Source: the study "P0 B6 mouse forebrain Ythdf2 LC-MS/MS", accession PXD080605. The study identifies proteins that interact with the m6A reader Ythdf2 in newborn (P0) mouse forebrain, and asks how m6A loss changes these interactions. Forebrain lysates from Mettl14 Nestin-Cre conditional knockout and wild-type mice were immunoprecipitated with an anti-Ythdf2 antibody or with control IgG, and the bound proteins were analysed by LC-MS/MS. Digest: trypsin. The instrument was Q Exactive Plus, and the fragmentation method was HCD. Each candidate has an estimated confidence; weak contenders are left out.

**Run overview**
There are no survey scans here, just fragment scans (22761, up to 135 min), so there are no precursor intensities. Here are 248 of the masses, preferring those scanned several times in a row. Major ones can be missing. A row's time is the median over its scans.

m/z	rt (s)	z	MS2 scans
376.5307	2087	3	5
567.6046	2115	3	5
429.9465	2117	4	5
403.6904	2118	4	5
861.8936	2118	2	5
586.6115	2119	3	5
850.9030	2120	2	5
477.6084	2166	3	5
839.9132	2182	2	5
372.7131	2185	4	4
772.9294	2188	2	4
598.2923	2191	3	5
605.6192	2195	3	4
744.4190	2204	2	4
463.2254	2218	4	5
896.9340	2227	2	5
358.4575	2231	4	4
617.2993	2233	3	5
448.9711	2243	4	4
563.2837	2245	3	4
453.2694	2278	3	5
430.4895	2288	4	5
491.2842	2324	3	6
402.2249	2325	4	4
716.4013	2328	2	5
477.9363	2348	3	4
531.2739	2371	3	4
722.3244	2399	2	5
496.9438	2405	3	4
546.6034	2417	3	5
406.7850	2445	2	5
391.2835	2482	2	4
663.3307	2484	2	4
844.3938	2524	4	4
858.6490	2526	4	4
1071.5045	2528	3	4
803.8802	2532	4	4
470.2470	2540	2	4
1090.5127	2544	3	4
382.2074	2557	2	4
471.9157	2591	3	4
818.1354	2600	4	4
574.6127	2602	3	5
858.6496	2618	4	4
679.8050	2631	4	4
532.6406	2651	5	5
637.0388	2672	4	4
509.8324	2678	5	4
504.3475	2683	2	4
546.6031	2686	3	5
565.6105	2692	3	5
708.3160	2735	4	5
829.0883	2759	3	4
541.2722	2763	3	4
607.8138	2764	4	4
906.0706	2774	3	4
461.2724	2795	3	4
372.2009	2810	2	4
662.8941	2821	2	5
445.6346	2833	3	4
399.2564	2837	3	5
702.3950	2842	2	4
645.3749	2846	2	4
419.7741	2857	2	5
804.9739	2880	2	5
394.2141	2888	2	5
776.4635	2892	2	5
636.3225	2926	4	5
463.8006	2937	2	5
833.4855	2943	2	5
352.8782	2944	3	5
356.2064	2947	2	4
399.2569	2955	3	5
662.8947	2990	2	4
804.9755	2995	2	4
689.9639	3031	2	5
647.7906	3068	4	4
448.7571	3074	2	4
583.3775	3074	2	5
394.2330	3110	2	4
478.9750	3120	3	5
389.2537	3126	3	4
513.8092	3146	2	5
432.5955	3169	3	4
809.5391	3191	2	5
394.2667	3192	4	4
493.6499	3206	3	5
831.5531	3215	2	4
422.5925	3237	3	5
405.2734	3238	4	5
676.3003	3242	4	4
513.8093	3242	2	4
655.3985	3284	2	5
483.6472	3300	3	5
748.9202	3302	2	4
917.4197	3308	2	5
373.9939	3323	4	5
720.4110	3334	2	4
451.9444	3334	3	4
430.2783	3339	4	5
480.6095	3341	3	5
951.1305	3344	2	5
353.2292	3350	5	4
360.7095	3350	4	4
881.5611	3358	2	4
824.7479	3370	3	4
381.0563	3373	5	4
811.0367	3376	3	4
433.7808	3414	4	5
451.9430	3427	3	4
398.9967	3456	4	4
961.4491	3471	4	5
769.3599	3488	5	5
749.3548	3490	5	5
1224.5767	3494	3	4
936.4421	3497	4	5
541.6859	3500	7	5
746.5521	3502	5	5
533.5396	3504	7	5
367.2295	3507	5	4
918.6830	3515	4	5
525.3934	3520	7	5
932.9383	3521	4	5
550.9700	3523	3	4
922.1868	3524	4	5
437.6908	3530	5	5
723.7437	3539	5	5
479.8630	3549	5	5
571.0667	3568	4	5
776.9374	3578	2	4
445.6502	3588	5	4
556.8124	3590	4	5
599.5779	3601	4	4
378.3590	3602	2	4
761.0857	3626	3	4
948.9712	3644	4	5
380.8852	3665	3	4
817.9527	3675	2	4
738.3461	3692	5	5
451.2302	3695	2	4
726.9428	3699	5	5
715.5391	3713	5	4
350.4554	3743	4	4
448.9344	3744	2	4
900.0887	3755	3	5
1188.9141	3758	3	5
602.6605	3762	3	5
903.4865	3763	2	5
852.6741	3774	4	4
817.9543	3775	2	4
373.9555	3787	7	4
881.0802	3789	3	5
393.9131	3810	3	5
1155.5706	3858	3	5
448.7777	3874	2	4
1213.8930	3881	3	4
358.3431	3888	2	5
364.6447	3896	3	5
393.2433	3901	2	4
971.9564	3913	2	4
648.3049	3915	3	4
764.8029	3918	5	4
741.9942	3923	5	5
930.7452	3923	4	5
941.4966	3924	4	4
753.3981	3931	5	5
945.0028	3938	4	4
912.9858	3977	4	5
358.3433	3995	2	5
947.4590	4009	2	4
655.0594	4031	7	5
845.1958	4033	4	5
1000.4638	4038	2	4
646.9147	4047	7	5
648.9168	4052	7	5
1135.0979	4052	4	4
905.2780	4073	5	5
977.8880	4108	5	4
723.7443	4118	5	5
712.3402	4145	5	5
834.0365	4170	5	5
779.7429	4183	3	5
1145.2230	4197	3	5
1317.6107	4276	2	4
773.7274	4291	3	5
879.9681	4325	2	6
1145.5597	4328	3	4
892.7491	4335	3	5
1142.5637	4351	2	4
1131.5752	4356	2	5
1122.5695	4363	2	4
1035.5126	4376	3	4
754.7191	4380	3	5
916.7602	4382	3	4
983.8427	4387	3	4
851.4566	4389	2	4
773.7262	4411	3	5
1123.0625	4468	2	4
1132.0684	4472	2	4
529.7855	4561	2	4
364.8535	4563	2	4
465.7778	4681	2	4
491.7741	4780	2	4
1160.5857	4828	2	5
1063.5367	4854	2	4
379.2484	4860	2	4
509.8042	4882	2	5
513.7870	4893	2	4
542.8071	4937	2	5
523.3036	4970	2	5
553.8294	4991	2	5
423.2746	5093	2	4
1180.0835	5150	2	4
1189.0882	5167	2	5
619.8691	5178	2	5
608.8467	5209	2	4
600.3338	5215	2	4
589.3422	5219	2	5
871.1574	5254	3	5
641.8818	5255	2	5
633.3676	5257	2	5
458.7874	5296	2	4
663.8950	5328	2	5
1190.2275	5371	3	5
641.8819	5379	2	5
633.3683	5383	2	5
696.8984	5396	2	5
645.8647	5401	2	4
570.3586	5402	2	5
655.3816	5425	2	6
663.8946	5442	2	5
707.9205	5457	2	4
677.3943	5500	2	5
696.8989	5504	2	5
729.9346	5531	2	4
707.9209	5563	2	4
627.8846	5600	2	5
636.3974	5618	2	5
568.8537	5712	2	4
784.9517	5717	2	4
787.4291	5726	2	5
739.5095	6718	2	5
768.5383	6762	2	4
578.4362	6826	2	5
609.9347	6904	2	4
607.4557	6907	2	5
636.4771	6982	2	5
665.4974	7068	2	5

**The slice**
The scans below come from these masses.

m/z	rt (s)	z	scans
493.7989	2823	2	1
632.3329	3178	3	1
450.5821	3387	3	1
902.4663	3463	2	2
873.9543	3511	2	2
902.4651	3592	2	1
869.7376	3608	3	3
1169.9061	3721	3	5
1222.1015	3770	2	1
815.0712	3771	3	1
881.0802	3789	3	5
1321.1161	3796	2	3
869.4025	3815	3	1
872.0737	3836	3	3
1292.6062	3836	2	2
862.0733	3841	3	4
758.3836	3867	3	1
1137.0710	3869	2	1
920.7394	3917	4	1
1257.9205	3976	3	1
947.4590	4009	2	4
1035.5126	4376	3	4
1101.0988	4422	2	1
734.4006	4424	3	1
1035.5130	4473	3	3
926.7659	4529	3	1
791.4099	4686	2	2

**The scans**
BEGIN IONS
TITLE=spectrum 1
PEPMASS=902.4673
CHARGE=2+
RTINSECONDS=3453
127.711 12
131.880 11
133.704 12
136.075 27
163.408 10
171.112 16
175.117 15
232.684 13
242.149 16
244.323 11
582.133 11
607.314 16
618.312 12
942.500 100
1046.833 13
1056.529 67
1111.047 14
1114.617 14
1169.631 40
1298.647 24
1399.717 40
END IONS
Proposed peptide: LGAYTEINPQVD[Carbamidomethyl]TGIR
Confidence in the match: 0.70
Labelled peaks: 136.075 imm. Y, 171.112 b2, 175.117 y1, 242.149 b3, 618.312 y5, 942.500 y8, 1056.529 y9, 1169.631 y10, 1298.647 y11, 1399.717 y12

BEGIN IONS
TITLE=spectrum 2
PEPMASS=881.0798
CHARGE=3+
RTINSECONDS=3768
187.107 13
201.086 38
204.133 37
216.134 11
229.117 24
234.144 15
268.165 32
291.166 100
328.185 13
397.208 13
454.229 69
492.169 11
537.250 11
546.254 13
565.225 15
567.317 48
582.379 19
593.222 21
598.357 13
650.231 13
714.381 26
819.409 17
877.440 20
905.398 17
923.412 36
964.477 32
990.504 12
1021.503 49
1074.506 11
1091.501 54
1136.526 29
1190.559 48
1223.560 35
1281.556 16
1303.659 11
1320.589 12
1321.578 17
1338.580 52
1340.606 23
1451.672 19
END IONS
Proposed peptide: unassigned

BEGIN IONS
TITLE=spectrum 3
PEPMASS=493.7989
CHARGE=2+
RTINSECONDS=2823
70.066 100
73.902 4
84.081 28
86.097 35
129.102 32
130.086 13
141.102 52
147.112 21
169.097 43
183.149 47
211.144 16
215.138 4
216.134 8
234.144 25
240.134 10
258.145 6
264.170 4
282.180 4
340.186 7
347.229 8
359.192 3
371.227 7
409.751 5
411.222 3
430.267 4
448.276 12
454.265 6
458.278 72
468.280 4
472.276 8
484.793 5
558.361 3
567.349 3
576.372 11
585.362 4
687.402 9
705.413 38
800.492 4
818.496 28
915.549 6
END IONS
Proposed peptide: APIEKTISK
Confidence in the match: 0.99
Labelled peaks: 70.066 imm. P, 84.081 imm. K-NH3, 86.097 imm. L/I, 129.102 y1-H2O, 130.086 y1-NH3, 141.102 a2, 147.112 y1, 169.097 b2, 183.149 internal PI-CO, 211.144 internal PI, 215.138 internal TI, 216.134 y2-H2O, 234.144 y2, 240.134 internal EK-H2O, 258.145 internal EK, 264.170 b3-H2O, 282.180 b3, 340.186 internal PIE, 347.229 y3, 359.192 internal EKT, 371.227 internal IEK, 409.751 y7++, 411.222 b4, 430.267 y4-H2O, 448.276 y4, 458.278 y8++, 468.280 internal PIEK, 472.276 internal IEKT, 484.793 parent-H2O++, 558.361 y5-H2O, 576.372 y5, 687.402 y6-H2O, 705.413 y6, 800.492 y7-H2O, 818.496 y7, 915.549 y8

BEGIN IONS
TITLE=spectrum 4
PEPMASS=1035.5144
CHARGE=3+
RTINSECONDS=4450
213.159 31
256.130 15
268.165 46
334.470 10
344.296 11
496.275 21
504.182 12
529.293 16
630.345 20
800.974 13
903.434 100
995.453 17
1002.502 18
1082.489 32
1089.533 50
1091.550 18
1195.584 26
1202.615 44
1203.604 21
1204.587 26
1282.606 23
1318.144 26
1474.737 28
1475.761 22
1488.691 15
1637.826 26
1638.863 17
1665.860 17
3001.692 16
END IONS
Proposed peptide: TTPAVLDSDGSYFLYSK[Carbamidomethyl]LSVPTSEWQR
Confidence in the match: 0.30
Labelled peaks: 213.159 internal VL, 268.165 internal PAV, 496.275 internal PAVLD, 903.434 y7, 1002.502 y8, 1089.533 y9, 1202.615 y10, 1318.144 y22++, 1637.826 y13

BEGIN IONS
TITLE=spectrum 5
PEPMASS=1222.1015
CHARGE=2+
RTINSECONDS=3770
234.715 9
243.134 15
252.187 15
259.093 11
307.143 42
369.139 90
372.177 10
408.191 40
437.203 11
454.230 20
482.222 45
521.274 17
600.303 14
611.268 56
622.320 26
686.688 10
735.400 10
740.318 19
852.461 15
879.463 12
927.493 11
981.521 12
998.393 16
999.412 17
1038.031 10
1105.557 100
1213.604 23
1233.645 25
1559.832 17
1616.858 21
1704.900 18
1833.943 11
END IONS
Proposed peptide: [Gln->pyro-Glu]-QEQLEESGGGLVKPGDTLTLTC[Carbamidomethyl]K
Confidence in the match: 0.99
Labelled peaks: 243.134 internal LE, 259.093 internal EE, 307.143 y2, 369.139 b3, 372.177 internal LEE, 408.191 y3, 454.230 a4, 482.222 b4, 521.274 y4, 611.268 b5, 622.320 y5, 735.400 y6, 740.318 b6, 852.461 y17++, 998.393 b10, 1038.031 y20++, 1105.557 y10, 1213.604 parent-NH3++, 1233.645 y11, 1559.832 y15, 1616.858 y16

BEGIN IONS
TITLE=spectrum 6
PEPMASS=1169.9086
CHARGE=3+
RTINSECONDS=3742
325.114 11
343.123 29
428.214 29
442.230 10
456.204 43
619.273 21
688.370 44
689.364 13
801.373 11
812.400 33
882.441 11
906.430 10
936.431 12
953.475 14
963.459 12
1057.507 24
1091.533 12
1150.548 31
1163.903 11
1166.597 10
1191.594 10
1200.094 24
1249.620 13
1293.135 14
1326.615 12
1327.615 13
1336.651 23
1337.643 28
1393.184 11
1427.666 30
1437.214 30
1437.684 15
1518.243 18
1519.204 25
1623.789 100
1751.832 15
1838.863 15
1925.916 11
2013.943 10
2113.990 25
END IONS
Proposed peptide: no reliable match

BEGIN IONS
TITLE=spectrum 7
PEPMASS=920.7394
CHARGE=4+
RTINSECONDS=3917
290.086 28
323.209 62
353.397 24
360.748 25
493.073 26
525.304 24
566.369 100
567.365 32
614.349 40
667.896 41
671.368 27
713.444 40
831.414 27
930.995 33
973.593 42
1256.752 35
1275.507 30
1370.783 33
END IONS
Proposed peptide: VDKTVAPSTC[Carbamidomethyl]SKPMC[Carbamidomethyl]PPPELLGGPSVFIFPPKPK as its M+1 isotope
Confidence in the match: 0.60
Labelled peaks: 323.209 internal PPK, 525.304 b5-H2O, 566.369 y5, 614.349 b6, 713.444 y6, 973.593 y8, 1256.752 y11, 1370.783 y13

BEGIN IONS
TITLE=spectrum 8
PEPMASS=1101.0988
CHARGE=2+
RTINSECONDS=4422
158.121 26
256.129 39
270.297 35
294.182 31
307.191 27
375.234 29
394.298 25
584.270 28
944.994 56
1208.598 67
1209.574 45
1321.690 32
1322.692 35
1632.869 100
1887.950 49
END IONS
Proposed peptide: LVTPGTPLTLTC[Carbamidomethyl]TVSGIDLSR
Confidence in the match: 0.90
Labelled peaks: 256.129 internal TPG, 375.234 y3, 1208.598 y11, 1321.690 y12, 1322.692 y12 isotope, 1632.869 y15, 1887.950 y18

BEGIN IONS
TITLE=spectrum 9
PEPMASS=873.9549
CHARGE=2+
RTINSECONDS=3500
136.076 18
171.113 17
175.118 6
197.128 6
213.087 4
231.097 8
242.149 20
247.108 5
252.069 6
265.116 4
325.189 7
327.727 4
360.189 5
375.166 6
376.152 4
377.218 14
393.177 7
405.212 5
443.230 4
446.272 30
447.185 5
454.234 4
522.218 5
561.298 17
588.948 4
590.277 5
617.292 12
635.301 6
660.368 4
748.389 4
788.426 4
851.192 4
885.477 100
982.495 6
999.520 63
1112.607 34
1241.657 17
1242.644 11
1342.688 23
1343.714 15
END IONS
Proposed peptide: LGAYTEINPQVDTGIR
Confidence in the match: 0.99
Labelled peaks: 136.076 imm. Y, 171.113 b2, 175.118 y1, 213.087 internal TE-H2O, 231.097 internal TE, 242.149 b3, 247.108 internal YT-H2O, 265.116 internal YT, 325.189 internal INP, 377.218 a4, 393.177 internal GAYT, 405.212 b4, 446.272 y4, 561.298 y5, 617.292 b6-H2O, 635.301 b6, 660.368 y6, 748.389 b7, 788.426 y7, 885.477 y8, 982.495 y9-NH3, 999.520 y9, 1112.607 y10, 1241.657 y11, 1342.688 y12

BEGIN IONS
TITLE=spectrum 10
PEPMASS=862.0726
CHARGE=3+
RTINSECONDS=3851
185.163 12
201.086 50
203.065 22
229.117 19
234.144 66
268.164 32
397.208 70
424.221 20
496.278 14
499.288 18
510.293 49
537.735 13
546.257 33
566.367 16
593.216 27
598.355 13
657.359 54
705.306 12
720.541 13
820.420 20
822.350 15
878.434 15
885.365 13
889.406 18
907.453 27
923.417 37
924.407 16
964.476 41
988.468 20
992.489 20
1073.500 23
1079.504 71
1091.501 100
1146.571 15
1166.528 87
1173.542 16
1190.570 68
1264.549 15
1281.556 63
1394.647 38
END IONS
Proposed peptide: AEDNYKTTPAVLDSDGSYFLYSK
Confidence in the match: 0.99
Labelled peaks: 201.086 b2, 203.065 internal DS, 229.117 internal LD, 234.144 y2, 268.164 internal PAV, 397.208 y3, 424.221 internal YFL, 496.278 internal PAVLD, 510.293 y4, 537.735 b10-NH3++, 546.257 b10++, 593.216 b5, 657.359 y5, 820.420 y6, 822.350 b7, 907.453 y7, 923.417 b8, 964.476 y8, 1073.500 b10-H2O, 1079.504 y9, 1091.501 b10, 1166.528 y10, 1173.542 b11-NH3, 1190.570 b11, 1264.549 y11-NH3, 1281.556 y11, 1394.647 y12

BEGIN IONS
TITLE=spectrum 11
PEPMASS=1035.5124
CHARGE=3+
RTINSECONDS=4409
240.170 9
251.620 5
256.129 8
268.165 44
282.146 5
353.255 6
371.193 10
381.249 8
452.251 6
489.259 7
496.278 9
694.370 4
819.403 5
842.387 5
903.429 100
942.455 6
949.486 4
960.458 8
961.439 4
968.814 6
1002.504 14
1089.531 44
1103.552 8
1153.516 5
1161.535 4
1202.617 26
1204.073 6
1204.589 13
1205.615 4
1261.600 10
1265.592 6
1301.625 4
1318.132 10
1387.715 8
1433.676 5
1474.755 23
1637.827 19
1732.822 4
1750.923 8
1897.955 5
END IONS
Proposed peptide: TTPAVLDSDGSYFLYSK[Carbamidomethyl]LSVPTSEWQR
Confidence in the match: 0.90
Labelled peaks: 268.165 internal PAV, 282.146 b3-H2O, 371.193 b4, 381.249 internal PAVL, 452.251 b5-H2O, 489.259 y3, 496.278 internal PAVLD, 694.370 y11++, 819.403 y13++, 903.429 y7, 949.486 y15++, 1002.504 y8, 1089.531 y9, 1202.617 y10, 1204.073 y20++, 1261.600 y21++, 1318.132 y22++, 1387.715 y11, 1474.755 y12, 1637.827 y13, 1750.923 y14, 1897.955 y15

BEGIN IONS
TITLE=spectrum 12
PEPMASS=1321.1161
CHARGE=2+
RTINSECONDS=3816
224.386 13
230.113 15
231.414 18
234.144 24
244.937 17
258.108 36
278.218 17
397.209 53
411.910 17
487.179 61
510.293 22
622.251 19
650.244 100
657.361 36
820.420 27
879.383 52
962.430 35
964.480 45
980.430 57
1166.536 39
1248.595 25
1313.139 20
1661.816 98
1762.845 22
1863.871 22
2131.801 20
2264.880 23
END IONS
Compared with scan 10, the neutral mass is about 57.02 Da heavier. Shared peaks include scan 10's y2, y3, y4, y5, y6, y8 and y10. Shifted by that mass: scan 10's b2 to 258.108, b5 to 650.244, b7 to 879.383, b8 to 980.430.
Proposed peptide: [Carbamidomethyl]-AEDNYKTTPAVLDSDGSYFLYSK
Confidence in the match: 0.65
Alternatives: AE[Carbamidomethyl]DNYKTTPAVLDSDGSYFLYSK [0.05]
Labelled peaks (first sequence): 230.113 a2, 234.144 y2, 258.108 b2, 397.209 y3, 487.179 b4, 510.293 y4, 622.251 a5, 650.244 b5, 657.361 y5, 820.420 y6, 879.383 b7, 962.430 b8-H2O, 964.480 y8, 980.430 b8, 1166.536 y10, 1661.816 y15, 1762.845 y16

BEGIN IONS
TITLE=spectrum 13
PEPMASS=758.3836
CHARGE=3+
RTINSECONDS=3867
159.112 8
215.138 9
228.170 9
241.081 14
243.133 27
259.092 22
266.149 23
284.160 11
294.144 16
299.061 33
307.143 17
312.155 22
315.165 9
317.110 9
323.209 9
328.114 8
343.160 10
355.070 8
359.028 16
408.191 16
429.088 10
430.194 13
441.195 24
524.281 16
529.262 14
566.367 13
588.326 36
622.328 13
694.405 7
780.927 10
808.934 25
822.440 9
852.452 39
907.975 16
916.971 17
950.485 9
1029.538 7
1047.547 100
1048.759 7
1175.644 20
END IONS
Proposed peptide: [Gln->pyro-Glu]-QSLEESGGDLVKPGASLTLTC[Carbamidomethyl]K
Confidence in the match: 0.99
Labelled peaks: 215.138 internal LT, 228.170 internal VK, 241.081 internal EE-H2O, 243.133 internal LE, 259.092 internal EE, 284.160 a3, 294.144 b3-H2O, 307.143 y2, 312.155 b3, 317.110 internal SGGD, 343.160 internal GGDL, 408.191 y3, 441.195 b4, 524.281 y10++, 588.326 y11++, 622.328 y5, 694.405 y13++, 808.934 y16++, 822.440 y7, 852.452 y17++, 907.975 y18-H2O++, 916.971 y18++, 950.485 y9, 1029.538 y10-H2O, 1047.547 y10, 1175.644 y11

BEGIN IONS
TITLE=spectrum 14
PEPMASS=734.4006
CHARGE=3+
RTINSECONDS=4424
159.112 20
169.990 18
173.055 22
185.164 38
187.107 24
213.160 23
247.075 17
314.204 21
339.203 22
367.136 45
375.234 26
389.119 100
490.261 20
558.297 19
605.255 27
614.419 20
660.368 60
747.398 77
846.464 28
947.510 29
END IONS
Proposed peptide: LVTPGTPLTLTC[Carbamidomethyl]TVSGIDLSR
Confidence in the match: 0.90
Labelled peaks: 159.112 internal VS-CO, 185.164 a2, 187.107 internal VS, 213.160 b2, 314.204 b3, 375.234 y3, 490.261 y4, 660.368 y6, 747.398 y7, 846.464 y8, 947.510 y9

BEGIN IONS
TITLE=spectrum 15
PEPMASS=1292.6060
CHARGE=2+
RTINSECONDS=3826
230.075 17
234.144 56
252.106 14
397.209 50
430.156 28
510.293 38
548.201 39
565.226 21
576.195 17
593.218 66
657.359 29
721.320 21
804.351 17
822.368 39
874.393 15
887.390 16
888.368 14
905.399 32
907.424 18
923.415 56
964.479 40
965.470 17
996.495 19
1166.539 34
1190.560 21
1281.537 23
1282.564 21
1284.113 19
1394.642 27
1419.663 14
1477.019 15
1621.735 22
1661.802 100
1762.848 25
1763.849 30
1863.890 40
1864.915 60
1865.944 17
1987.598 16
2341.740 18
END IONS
The same neutral mass as scan 10, at another charge and at about the same time. The peaks in common include scan 10's b11, y2, y3, y4, y5, y8, y10 and y12.
Proposed peptide: AEDNYKTTPAVLDSDGSYFLYSK
Confidence in the match: 0.99
Labelled peaks: 230.075 internal DN, 234.144 y2, 397.209 y3, 430.156 b4, 510.293 y4, 565.226 a5, 576.195 b5-NH3, 593.218 b5, 657.359 y5, 721.320 b6, 804.351 b7-H2O, 822.368 b7, 874.393 b17-NH3++, 905.399 b8-H2O, 923.415 b8, 964.479 y8, 996.495 y18++, 1166.539 y10, 1190.560 b11, 1284.113 parent-NH3++, 1394.642 y12, 1661.802 y15, 1762.848 y16, 1763.849 y16 isotope, 1863.890 y17

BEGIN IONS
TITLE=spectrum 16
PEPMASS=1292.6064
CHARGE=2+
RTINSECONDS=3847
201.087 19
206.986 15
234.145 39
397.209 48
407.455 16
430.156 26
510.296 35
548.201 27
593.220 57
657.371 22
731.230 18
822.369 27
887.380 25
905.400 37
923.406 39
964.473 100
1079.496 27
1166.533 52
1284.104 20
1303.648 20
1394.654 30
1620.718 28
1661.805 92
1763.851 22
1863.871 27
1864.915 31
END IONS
Same precursor as scan 15 and at about the same time. Recurring here: scan 15's y3, y4, y5, y8, y10, y12, y15 and y17.
Proposed peptide: AEDNYKTTPAVLDSDGSYFLYSK
Confidence in the match: 0.99
Labelled peaks: 201.087 b2, 234.145 y2, 397.209 y3, 430.156 b4, 510.296 y4, 593.220 b5, 657.371 y5, 822.369 b7, 905.400 b8-H2O, 923.406 b8, 964.473 y8, 1079.496 y9, 1166.533 y10, 1284.104 parent-NH3++, 1303.648 b12, 1394.654 y12, 1620.718 b15, 1661.805 y15, 1863.871 y17

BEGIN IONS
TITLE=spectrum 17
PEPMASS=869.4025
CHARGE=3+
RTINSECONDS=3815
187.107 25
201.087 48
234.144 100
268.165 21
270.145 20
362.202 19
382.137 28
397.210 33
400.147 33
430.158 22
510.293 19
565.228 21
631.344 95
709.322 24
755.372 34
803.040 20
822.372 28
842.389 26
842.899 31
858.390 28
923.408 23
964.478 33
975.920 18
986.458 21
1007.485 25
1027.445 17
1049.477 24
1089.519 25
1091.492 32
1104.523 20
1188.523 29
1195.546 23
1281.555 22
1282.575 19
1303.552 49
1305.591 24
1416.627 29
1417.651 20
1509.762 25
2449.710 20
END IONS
Against scan 16, the neutral mass is about 21.99 Da heavier. Recurring here: that scan's b2, b4, b7, b8, y2, y3, y4 and y8. Shifted by that mass: that scan's y10 to 1188.523, y12 to 1416.627.
Proposed peptide: AEDNYKTTPAVLDSDGSYFLYSK with a sodium ion in place of a proton (+21.982 Da) (unlocalised)
Confidence in the match: 0.90
Labelled peaks: 201.087 b2, 234.144 y2, 268.165 internal PAV, 270.145 internal TPA, 397.210 y3, 430.158 b4, 510.293 y4, 822.372 b7, 842.389 y15++, 923.408 b8, 964.478 y8, 1007.485 y18++, 1091.492 b10, 1188.523 y10, 1303.552 y11, 1416.627 y12

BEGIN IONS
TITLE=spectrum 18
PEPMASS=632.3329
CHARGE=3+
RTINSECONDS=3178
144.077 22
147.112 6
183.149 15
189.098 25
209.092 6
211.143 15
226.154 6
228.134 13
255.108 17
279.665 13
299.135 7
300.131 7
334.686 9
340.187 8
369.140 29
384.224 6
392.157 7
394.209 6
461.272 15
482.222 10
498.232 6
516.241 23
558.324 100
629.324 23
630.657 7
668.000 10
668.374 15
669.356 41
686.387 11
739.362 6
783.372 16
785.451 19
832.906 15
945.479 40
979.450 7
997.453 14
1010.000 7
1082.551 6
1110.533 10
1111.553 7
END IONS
Proposed peptide: [Gln->pyro-Glu]-QEQLKESGGGLVQPGGSLK
Confidence in the match: 0.99
Labelled peaks: 147.112 y1, 228.134 internal VQ, 279.665 y6++, 299.135 internal PGGS, 334.686 y7-H2O++, 369.140 b3, 384.224 y8-H2O++, 461.272 y5, 482.222 b4, 558.324 y6, 668.374 y7-H2O, 669.356 y7-NH3, 686.387 y7, 739.362 b6, 785.451 y8, 979.450 b10-H2O, 997.453 b10, 1082.551 a11, 1110.533 b11

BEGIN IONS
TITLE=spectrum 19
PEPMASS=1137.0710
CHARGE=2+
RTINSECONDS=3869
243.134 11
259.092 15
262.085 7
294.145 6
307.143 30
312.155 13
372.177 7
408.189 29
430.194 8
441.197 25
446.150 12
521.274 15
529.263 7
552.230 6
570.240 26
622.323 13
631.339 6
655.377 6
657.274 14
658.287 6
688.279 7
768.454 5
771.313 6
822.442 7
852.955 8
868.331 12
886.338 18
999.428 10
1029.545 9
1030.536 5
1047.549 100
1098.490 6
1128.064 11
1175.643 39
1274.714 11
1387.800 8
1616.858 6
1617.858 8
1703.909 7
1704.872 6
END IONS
Same neutral mass as scan 13, in a different charge state and at about the same time. Recurring here: that scan's b3, b4, y2, y3, y5, y7, y10 and y11.
Proposed peptide: [Gln->pyro-Glu]-QSLEESGGDLVKPGASLTLTC[Carbamidomethyl]K
Confidence in the match: 0.99
Labelled peaks: 243.134 internal LE, 259.092 internal EE, 262.085 internal TC[Carbamidomethyl], 294.145 b3-H2O, 307.143 y2, 312.155 b3, 372.177 internal LEE, 408.189 y3, 441.197 b4, 521.274 y4, 552.230 b5-H2O, 570.240 b5, 622.323 y5, 657.274 b6, 771.313 b8, 822.442 y7, 868.331 b9-H2O, 886.338 b9, 999.428 b10, 1029.545 y10-H2O, 1030.536 y10-NH3, 1047.549 y10, 1098.490 b11, 1128.064 parent-H2O++, 1175.643 y11, 1274.714 y12, 1387.800 y13, 1616.858 y16, 1617.858 y16 isotope, 1703.909 y17

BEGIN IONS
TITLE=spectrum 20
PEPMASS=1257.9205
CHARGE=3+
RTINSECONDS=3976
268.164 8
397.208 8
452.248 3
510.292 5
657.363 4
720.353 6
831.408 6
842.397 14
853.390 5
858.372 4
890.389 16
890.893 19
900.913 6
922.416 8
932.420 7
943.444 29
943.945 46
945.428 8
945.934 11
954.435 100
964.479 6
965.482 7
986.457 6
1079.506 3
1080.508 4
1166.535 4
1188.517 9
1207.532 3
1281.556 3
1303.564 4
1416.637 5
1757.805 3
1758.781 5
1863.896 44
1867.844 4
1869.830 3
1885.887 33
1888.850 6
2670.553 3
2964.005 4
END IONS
Proposed peptide: unassigned

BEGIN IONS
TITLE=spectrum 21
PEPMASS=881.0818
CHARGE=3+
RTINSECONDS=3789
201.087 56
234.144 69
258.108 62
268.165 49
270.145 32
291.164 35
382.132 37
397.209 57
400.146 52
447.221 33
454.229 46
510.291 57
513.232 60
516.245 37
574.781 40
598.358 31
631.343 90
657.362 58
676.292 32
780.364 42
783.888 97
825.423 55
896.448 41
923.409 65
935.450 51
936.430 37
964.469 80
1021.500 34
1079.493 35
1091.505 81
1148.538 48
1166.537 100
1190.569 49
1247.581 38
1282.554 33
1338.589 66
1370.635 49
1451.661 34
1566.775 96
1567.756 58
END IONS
Proposed peptide: no confident match

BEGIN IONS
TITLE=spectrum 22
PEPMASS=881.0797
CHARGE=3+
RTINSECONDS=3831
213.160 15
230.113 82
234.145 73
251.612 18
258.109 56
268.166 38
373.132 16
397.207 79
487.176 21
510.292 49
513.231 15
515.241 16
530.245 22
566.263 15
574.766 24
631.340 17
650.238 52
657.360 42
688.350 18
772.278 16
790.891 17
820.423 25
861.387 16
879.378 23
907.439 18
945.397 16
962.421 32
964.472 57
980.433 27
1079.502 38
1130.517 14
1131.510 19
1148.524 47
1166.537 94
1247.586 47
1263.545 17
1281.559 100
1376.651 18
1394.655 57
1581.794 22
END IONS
Proposed peptide: [Carbamidomethyl]-AEDNYKTTPAVLDSDGSYFLYSK
Confidence in the match: 0.40
Alternatives: AE[Carbamidomethyl]DNYKTTPAVLDSDGSYFLYSK [0.30]
Labelled peaks (first sequence): 213.160 internal VL, 230.113 a2, 234.145 y2, 258.109 b2, 268.166 internal PAV, 373.132 b3, 397.207 y3, 487.176 b4, 510.292 y4, 530.245 b9-H2O++, 574.766 b10++, 650.238 b5, 657.360 y5, 820.423 y6, 879.378 b7, 962.421 b8-H2O, 964.472 y8, 980.433 b8, 1079.502 y9, 1130.517 b10-H2O, 1131.510 b10-NH3, 1148.524 b10, 1166.537 y10, 1247.586 b11, 1263.545 y11-H2O, 1281.559 y11, 1376.651 y12-H2O, 1394.655 y12

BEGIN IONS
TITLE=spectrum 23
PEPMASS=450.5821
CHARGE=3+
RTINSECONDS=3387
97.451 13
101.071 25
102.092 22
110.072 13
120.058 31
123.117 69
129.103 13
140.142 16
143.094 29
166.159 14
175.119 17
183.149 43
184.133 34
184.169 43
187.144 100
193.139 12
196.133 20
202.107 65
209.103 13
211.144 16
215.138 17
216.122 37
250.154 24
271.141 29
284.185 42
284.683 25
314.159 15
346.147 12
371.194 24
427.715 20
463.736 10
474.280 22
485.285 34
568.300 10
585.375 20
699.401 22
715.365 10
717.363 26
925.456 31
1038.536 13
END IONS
Proposed peptide: TLPIAHQDWLR
Confidence in the match: 0.99
Labelled peaks: 101.071 imm. Q, 110.072 imm. H, 175.119 y1, 187.144 a2, 215.138 b2, 427.715 y6++, 474.280 y3, 568.300 y9++, 717.363 y5, 925.456 y7, 1038.536 y8

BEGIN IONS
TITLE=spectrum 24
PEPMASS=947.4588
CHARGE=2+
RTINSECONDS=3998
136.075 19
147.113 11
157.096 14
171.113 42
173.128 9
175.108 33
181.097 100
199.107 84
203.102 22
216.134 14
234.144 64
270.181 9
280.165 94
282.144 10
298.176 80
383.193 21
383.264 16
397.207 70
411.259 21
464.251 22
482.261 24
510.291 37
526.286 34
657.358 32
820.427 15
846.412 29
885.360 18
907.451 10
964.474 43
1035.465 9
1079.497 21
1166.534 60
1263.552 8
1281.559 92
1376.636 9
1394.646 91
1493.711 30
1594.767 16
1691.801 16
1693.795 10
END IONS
Proposed peptide: TTPTVLDSDGSYFLYSK
Confidence in the match: 0.75
Labelled peaks: 136.075 imm. Y, 147.113 y1, 171.113 internal TP-CO, 175.108 a2, 181.097 internal TP-H2O, 199.107 internal TP, 203.102 b2, 216.134 y2-H2O, 234.144 y2, 280.165 internal PTV-H2O, 282.144 b3-H2O, 298.176 internal PTV, 383.193 b4-H2O, 397.207 y3, 411.259 internal PTVL, 482.261 b5-H2O, 510.291 y4, 526.286 internal PTVLD, 657.358 y5, 820.427 y6, 846.412 y15++, 907.451 y7, 964.474 y8, 1079.497 y9, 1166.534 y10, 1263.552 y11-H2O, 1281.559 y11, 1376.636 y12-H2O, 1394.646 y12, 1493.711 y13, 1594.767 y14, 1691.801 y15

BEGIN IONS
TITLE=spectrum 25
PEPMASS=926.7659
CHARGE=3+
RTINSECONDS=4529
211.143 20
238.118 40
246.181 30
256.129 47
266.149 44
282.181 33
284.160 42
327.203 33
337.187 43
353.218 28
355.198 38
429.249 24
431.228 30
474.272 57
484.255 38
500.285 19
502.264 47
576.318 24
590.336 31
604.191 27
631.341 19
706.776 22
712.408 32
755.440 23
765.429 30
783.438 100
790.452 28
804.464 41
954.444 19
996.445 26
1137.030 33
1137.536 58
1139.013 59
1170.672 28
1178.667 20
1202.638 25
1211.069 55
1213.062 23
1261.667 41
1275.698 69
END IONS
Proposed peptide: KDLYANN[Deamidated]VMSGGTTM[Oxidation]YPGIADRMQK
Confidence in the match: 0.15
Alternatives: KDLYAN[Deamidated]NVMSGGTTM[Oxidation]YPGIADRMQK [0.15]
Labelled peaks (first sequence): 431.228 y7++, 502.264 b4-H2O, 1137.536 b10

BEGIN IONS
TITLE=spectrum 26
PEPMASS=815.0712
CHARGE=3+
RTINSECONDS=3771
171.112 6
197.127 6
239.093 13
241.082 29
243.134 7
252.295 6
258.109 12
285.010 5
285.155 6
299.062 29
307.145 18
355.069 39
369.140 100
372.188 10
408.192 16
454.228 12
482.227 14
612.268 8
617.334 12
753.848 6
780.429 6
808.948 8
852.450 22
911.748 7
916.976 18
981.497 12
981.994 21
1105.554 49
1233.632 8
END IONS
Same neutral mass as scan 5, in a different charge state and at about the same time. Recurring here: scan 5's b3, b4, y2, y3, y10, y11 and y17++.
Proposed peptide: [Gln->pyro-Glu]-QEQLEESGGGLVKPGDTLTLTC[Carbamidomethyl]K
Confidence in the match: 0.99
Labelled peaks: 171.112 internal GL, 241.082 b2, 243.134 internal LE, 258.109 internal EQ, 285.155 internal GGGL, 307.145 y2, 369.140 b3, 408.192 y3, 454.228 a4, 482.227 b4, 617.334 y11++, 780.429 y15++, 808.948 y16++, 852.450 y17++, 916.976 y18++, 981.497 y19++, 981.994 y19++ isotope, 1105.554 y10, 1233.632 y11

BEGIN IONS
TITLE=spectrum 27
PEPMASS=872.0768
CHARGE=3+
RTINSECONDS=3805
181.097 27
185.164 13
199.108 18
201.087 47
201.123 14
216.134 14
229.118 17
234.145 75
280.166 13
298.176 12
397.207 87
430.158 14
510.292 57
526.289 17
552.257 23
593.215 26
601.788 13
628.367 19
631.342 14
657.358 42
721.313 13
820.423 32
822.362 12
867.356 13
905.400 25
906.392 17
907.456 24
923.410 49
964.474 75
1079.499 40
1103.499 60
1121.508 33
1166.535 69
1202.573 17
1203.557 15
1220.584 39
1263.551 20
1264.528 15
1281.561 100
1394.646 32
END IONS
Proposed peptide: AEDNYKTTPAVLDSDGSYFLYN[Deamidated]K as its M+2 isotope
Confidence in the match: 0.50
Alternatives: AEDNYKTTPAVLDSDGSYFLYNK as its M+3 isotope [0.20]
Labelled peaks (first sequence): 201.087 b2, 430.158 b4, 593.215 b5, 721.313 b6, 822.362 b7, 905.400 b8-H2O, 923.410 b8

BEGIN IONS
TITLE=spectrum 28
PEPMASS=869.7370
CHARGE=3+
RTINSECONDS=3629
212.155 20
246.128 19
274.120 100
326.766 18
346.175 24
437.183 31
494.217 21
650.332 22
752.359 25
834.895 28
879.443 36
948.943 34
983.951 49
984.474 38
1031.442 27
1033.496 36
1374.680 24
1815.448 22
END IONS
Proposed peptide: unidentified

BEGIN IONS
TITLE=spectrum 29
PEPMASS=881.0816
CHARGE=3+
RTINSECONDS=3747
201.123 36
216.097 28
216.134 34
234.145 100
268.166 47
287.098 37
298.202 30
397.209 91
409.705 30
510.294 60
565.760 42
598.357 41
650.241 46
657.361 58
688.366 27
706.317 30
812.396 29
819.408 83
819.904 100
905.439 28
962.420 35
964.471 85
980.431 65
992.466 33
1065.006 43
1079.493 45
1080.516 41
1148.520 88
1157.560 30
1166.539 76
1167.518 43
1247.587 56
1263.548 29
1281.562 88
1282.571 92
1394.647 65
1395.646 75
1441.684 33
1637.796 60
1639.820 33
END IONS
Proposed peptide: [Carbamidomethyl]-AEDNYKTTPAVLDSDGSYFLYSK
Confidence in the match: 0.30
Alternatives: AE[Carbamidomethyl]DNYKTTPAVLDSDGSYFLYSK [0.20]; AED[Carbamidomethyl]NYKTTPAVLDSDGSYFLYSK [0.20]
Labelled peaks (first sequence): 216.134 y2-H2O, 234.145 y2, 268.166 internal PAV, 397.209 y3, 510.294 y4, 565.760 b10-H2O++, 650.241 b5, 657.361 y5, 962.420 b8-H2O, 964.471 y8, 980.431 b8, 1148.520 b10, 1166.539 y10, 1247.587 b11, 1263.548 y11-H2O, 1281.562 y11, 1282.571 y11 isotope, 1394.647 y12, 1395.646 y12 isotope

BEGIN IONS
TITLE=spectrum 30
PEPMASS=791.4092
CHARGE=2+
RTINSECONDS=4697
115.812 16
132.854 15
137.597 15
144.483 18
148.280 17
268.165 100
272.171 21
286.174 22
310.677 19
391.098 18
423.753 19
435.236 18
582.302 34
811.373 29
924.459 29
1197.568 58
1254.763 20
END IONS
Proposed peptide: ATLVC[Carbamidomethyl]LINDFYPR
Confidence in the match: 0.99
Labelled peaks: 268.165 b3-H2O, 272.171 y2, 286.174 b3, 435.236 y3, 582.302 y4, 811.373 y6, 924.459 y7, 1197.568 y9

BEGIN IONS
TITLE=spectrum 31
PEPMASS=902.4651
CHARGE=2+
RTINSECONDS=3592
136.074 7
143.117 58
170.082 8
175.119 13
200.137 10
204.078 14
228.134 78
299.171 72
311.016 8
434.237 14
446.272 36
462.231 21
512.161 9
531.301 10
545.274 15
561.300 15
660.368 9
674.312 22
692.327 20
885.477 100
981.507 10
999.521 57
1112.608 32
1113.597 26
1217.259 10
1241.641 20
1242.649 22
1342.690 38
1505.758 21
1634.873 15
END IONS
Against scan 9, the neutral mass is about 57.02 Da heavier. Shared peaks include scan 9's y4, y5, y6, y8, y9, y10, y11 and y12. Moved by the same mass: that scan's b2 to 228.134, b3 to 299.171, b4 to 462.231, b6 to 692.327.
Proposed peptide: [Carbamidomethyl]-LGAYTEINPQVDTGIR
Confidence in the match: 0.75
Labelled peaks: 136.074 imm. Y, 143.117 a1, 175.119 y1, 200.137 a2, 228.134 b2, 299.171 b3, 434.237 y8-H2O++, 446.272 y4, 462.231 b4, 545.274 b5-H2O, 561.300 y5, 660.368 y6, 674.312 b6-H2O, 692.327 b6, 885.477 y8, 981.507 y9-H2O, 999.521 y9, 1112.608 y10, 1241.641 y11, 1242.649 y11 isotope, 1342.690 y12, 1505.758 y13

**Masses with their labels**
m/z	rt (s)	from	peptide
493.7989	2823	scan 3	APIEKTISK
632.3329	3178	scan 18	[Gln->pyro-Glu]-QEQLKESGGGLVQPGGSLK
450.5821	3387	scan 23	TLPIAHQDWLR
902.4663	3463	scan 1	LGAYTEINPQVD[Carbamidomethyl]TGIR (uncertain)
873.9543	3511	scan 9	LGAYTEINPQVDTGIR
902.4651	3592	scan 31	[Carbamidomethyl]-LGAYTEINPQVDTGIR (uncertain)
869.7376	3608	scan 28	unassigned
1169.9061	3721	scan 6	unassigned
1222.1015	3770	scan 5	[Gln->pyro-Glu]-QEQLEESGGGLVKPGDTLTLTC[Carbamidomethyl]K
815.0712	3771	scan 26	[Gln->pyro-Glu]-QEQLEESGGGLVKPGDTLTLTC[Carbamidomethyl]K
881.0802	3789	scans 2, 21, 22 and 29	[Carbamidomethyl]-AEDNYKTTPAVLDSDGSYFLYSK (only a guess)
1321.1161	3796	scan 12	[Carbamidomethyl]-AEDNYKTTPAVLDSDGSYFLYSK (uncertain)
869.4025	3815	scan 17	AEDNYKTTPAVLDSDGSYFLYSK and a sodium ion in place of a proton (+21.982 Da), position not fixed by the fragments
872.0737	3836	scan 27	AEDNYKTTPAVLDSDGSYFLYN[Deamidated]K as its M+2 isotope (uncertain)
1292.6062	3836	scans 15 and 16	AEDNYKTTPAVLDSDGSYFLYSK
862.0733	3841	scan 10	AEDNYKTTPAVLDSDGSYFLYSK
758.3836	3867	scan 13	[Gln->pyro-Glu]-QSLEESGGDLVKPGASLTLTC[Carbamidomethyl]K
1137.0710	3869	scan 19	[Gln->pyro-Glu]-QSLEESGGDLVKPGASLTLTC[Carbamidomethyl]K
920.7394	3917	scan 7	VDKTVAPSTC[Carbamidomethyl]SKPMC[Carbamidomethyl]PPPELLGGPSVFIFPPKPK as its M+1 isotope (uncertain)
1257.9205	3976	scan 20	unassigned
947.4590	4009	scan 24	TTPTVLDSDGSYFLYSK (uncertain)
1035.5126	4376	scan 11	TTPAVLDSDGSYFLYSK[Carbamidomethyl]LSVPTSEWQR
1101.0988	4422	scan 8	LVTPGTPLTLTC[Carbamidomethyl]TVSGIDLSR
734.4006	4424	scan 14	LVTPGTPLTLTC[Carbamidomethyl]TVSGIDLSR
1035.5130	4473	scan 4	TTPAVLDSDGSYFLYSK[Carbamidomethyl]LSVPTSEWQR (only a guess)
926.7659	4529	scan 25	KDLYANN[Deamidated]VMSGGTTM[Oxidation]YPGIADRMQK (only a guess)
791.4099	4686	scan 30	ATLVC[Carbamidomethyl]LINDFYPR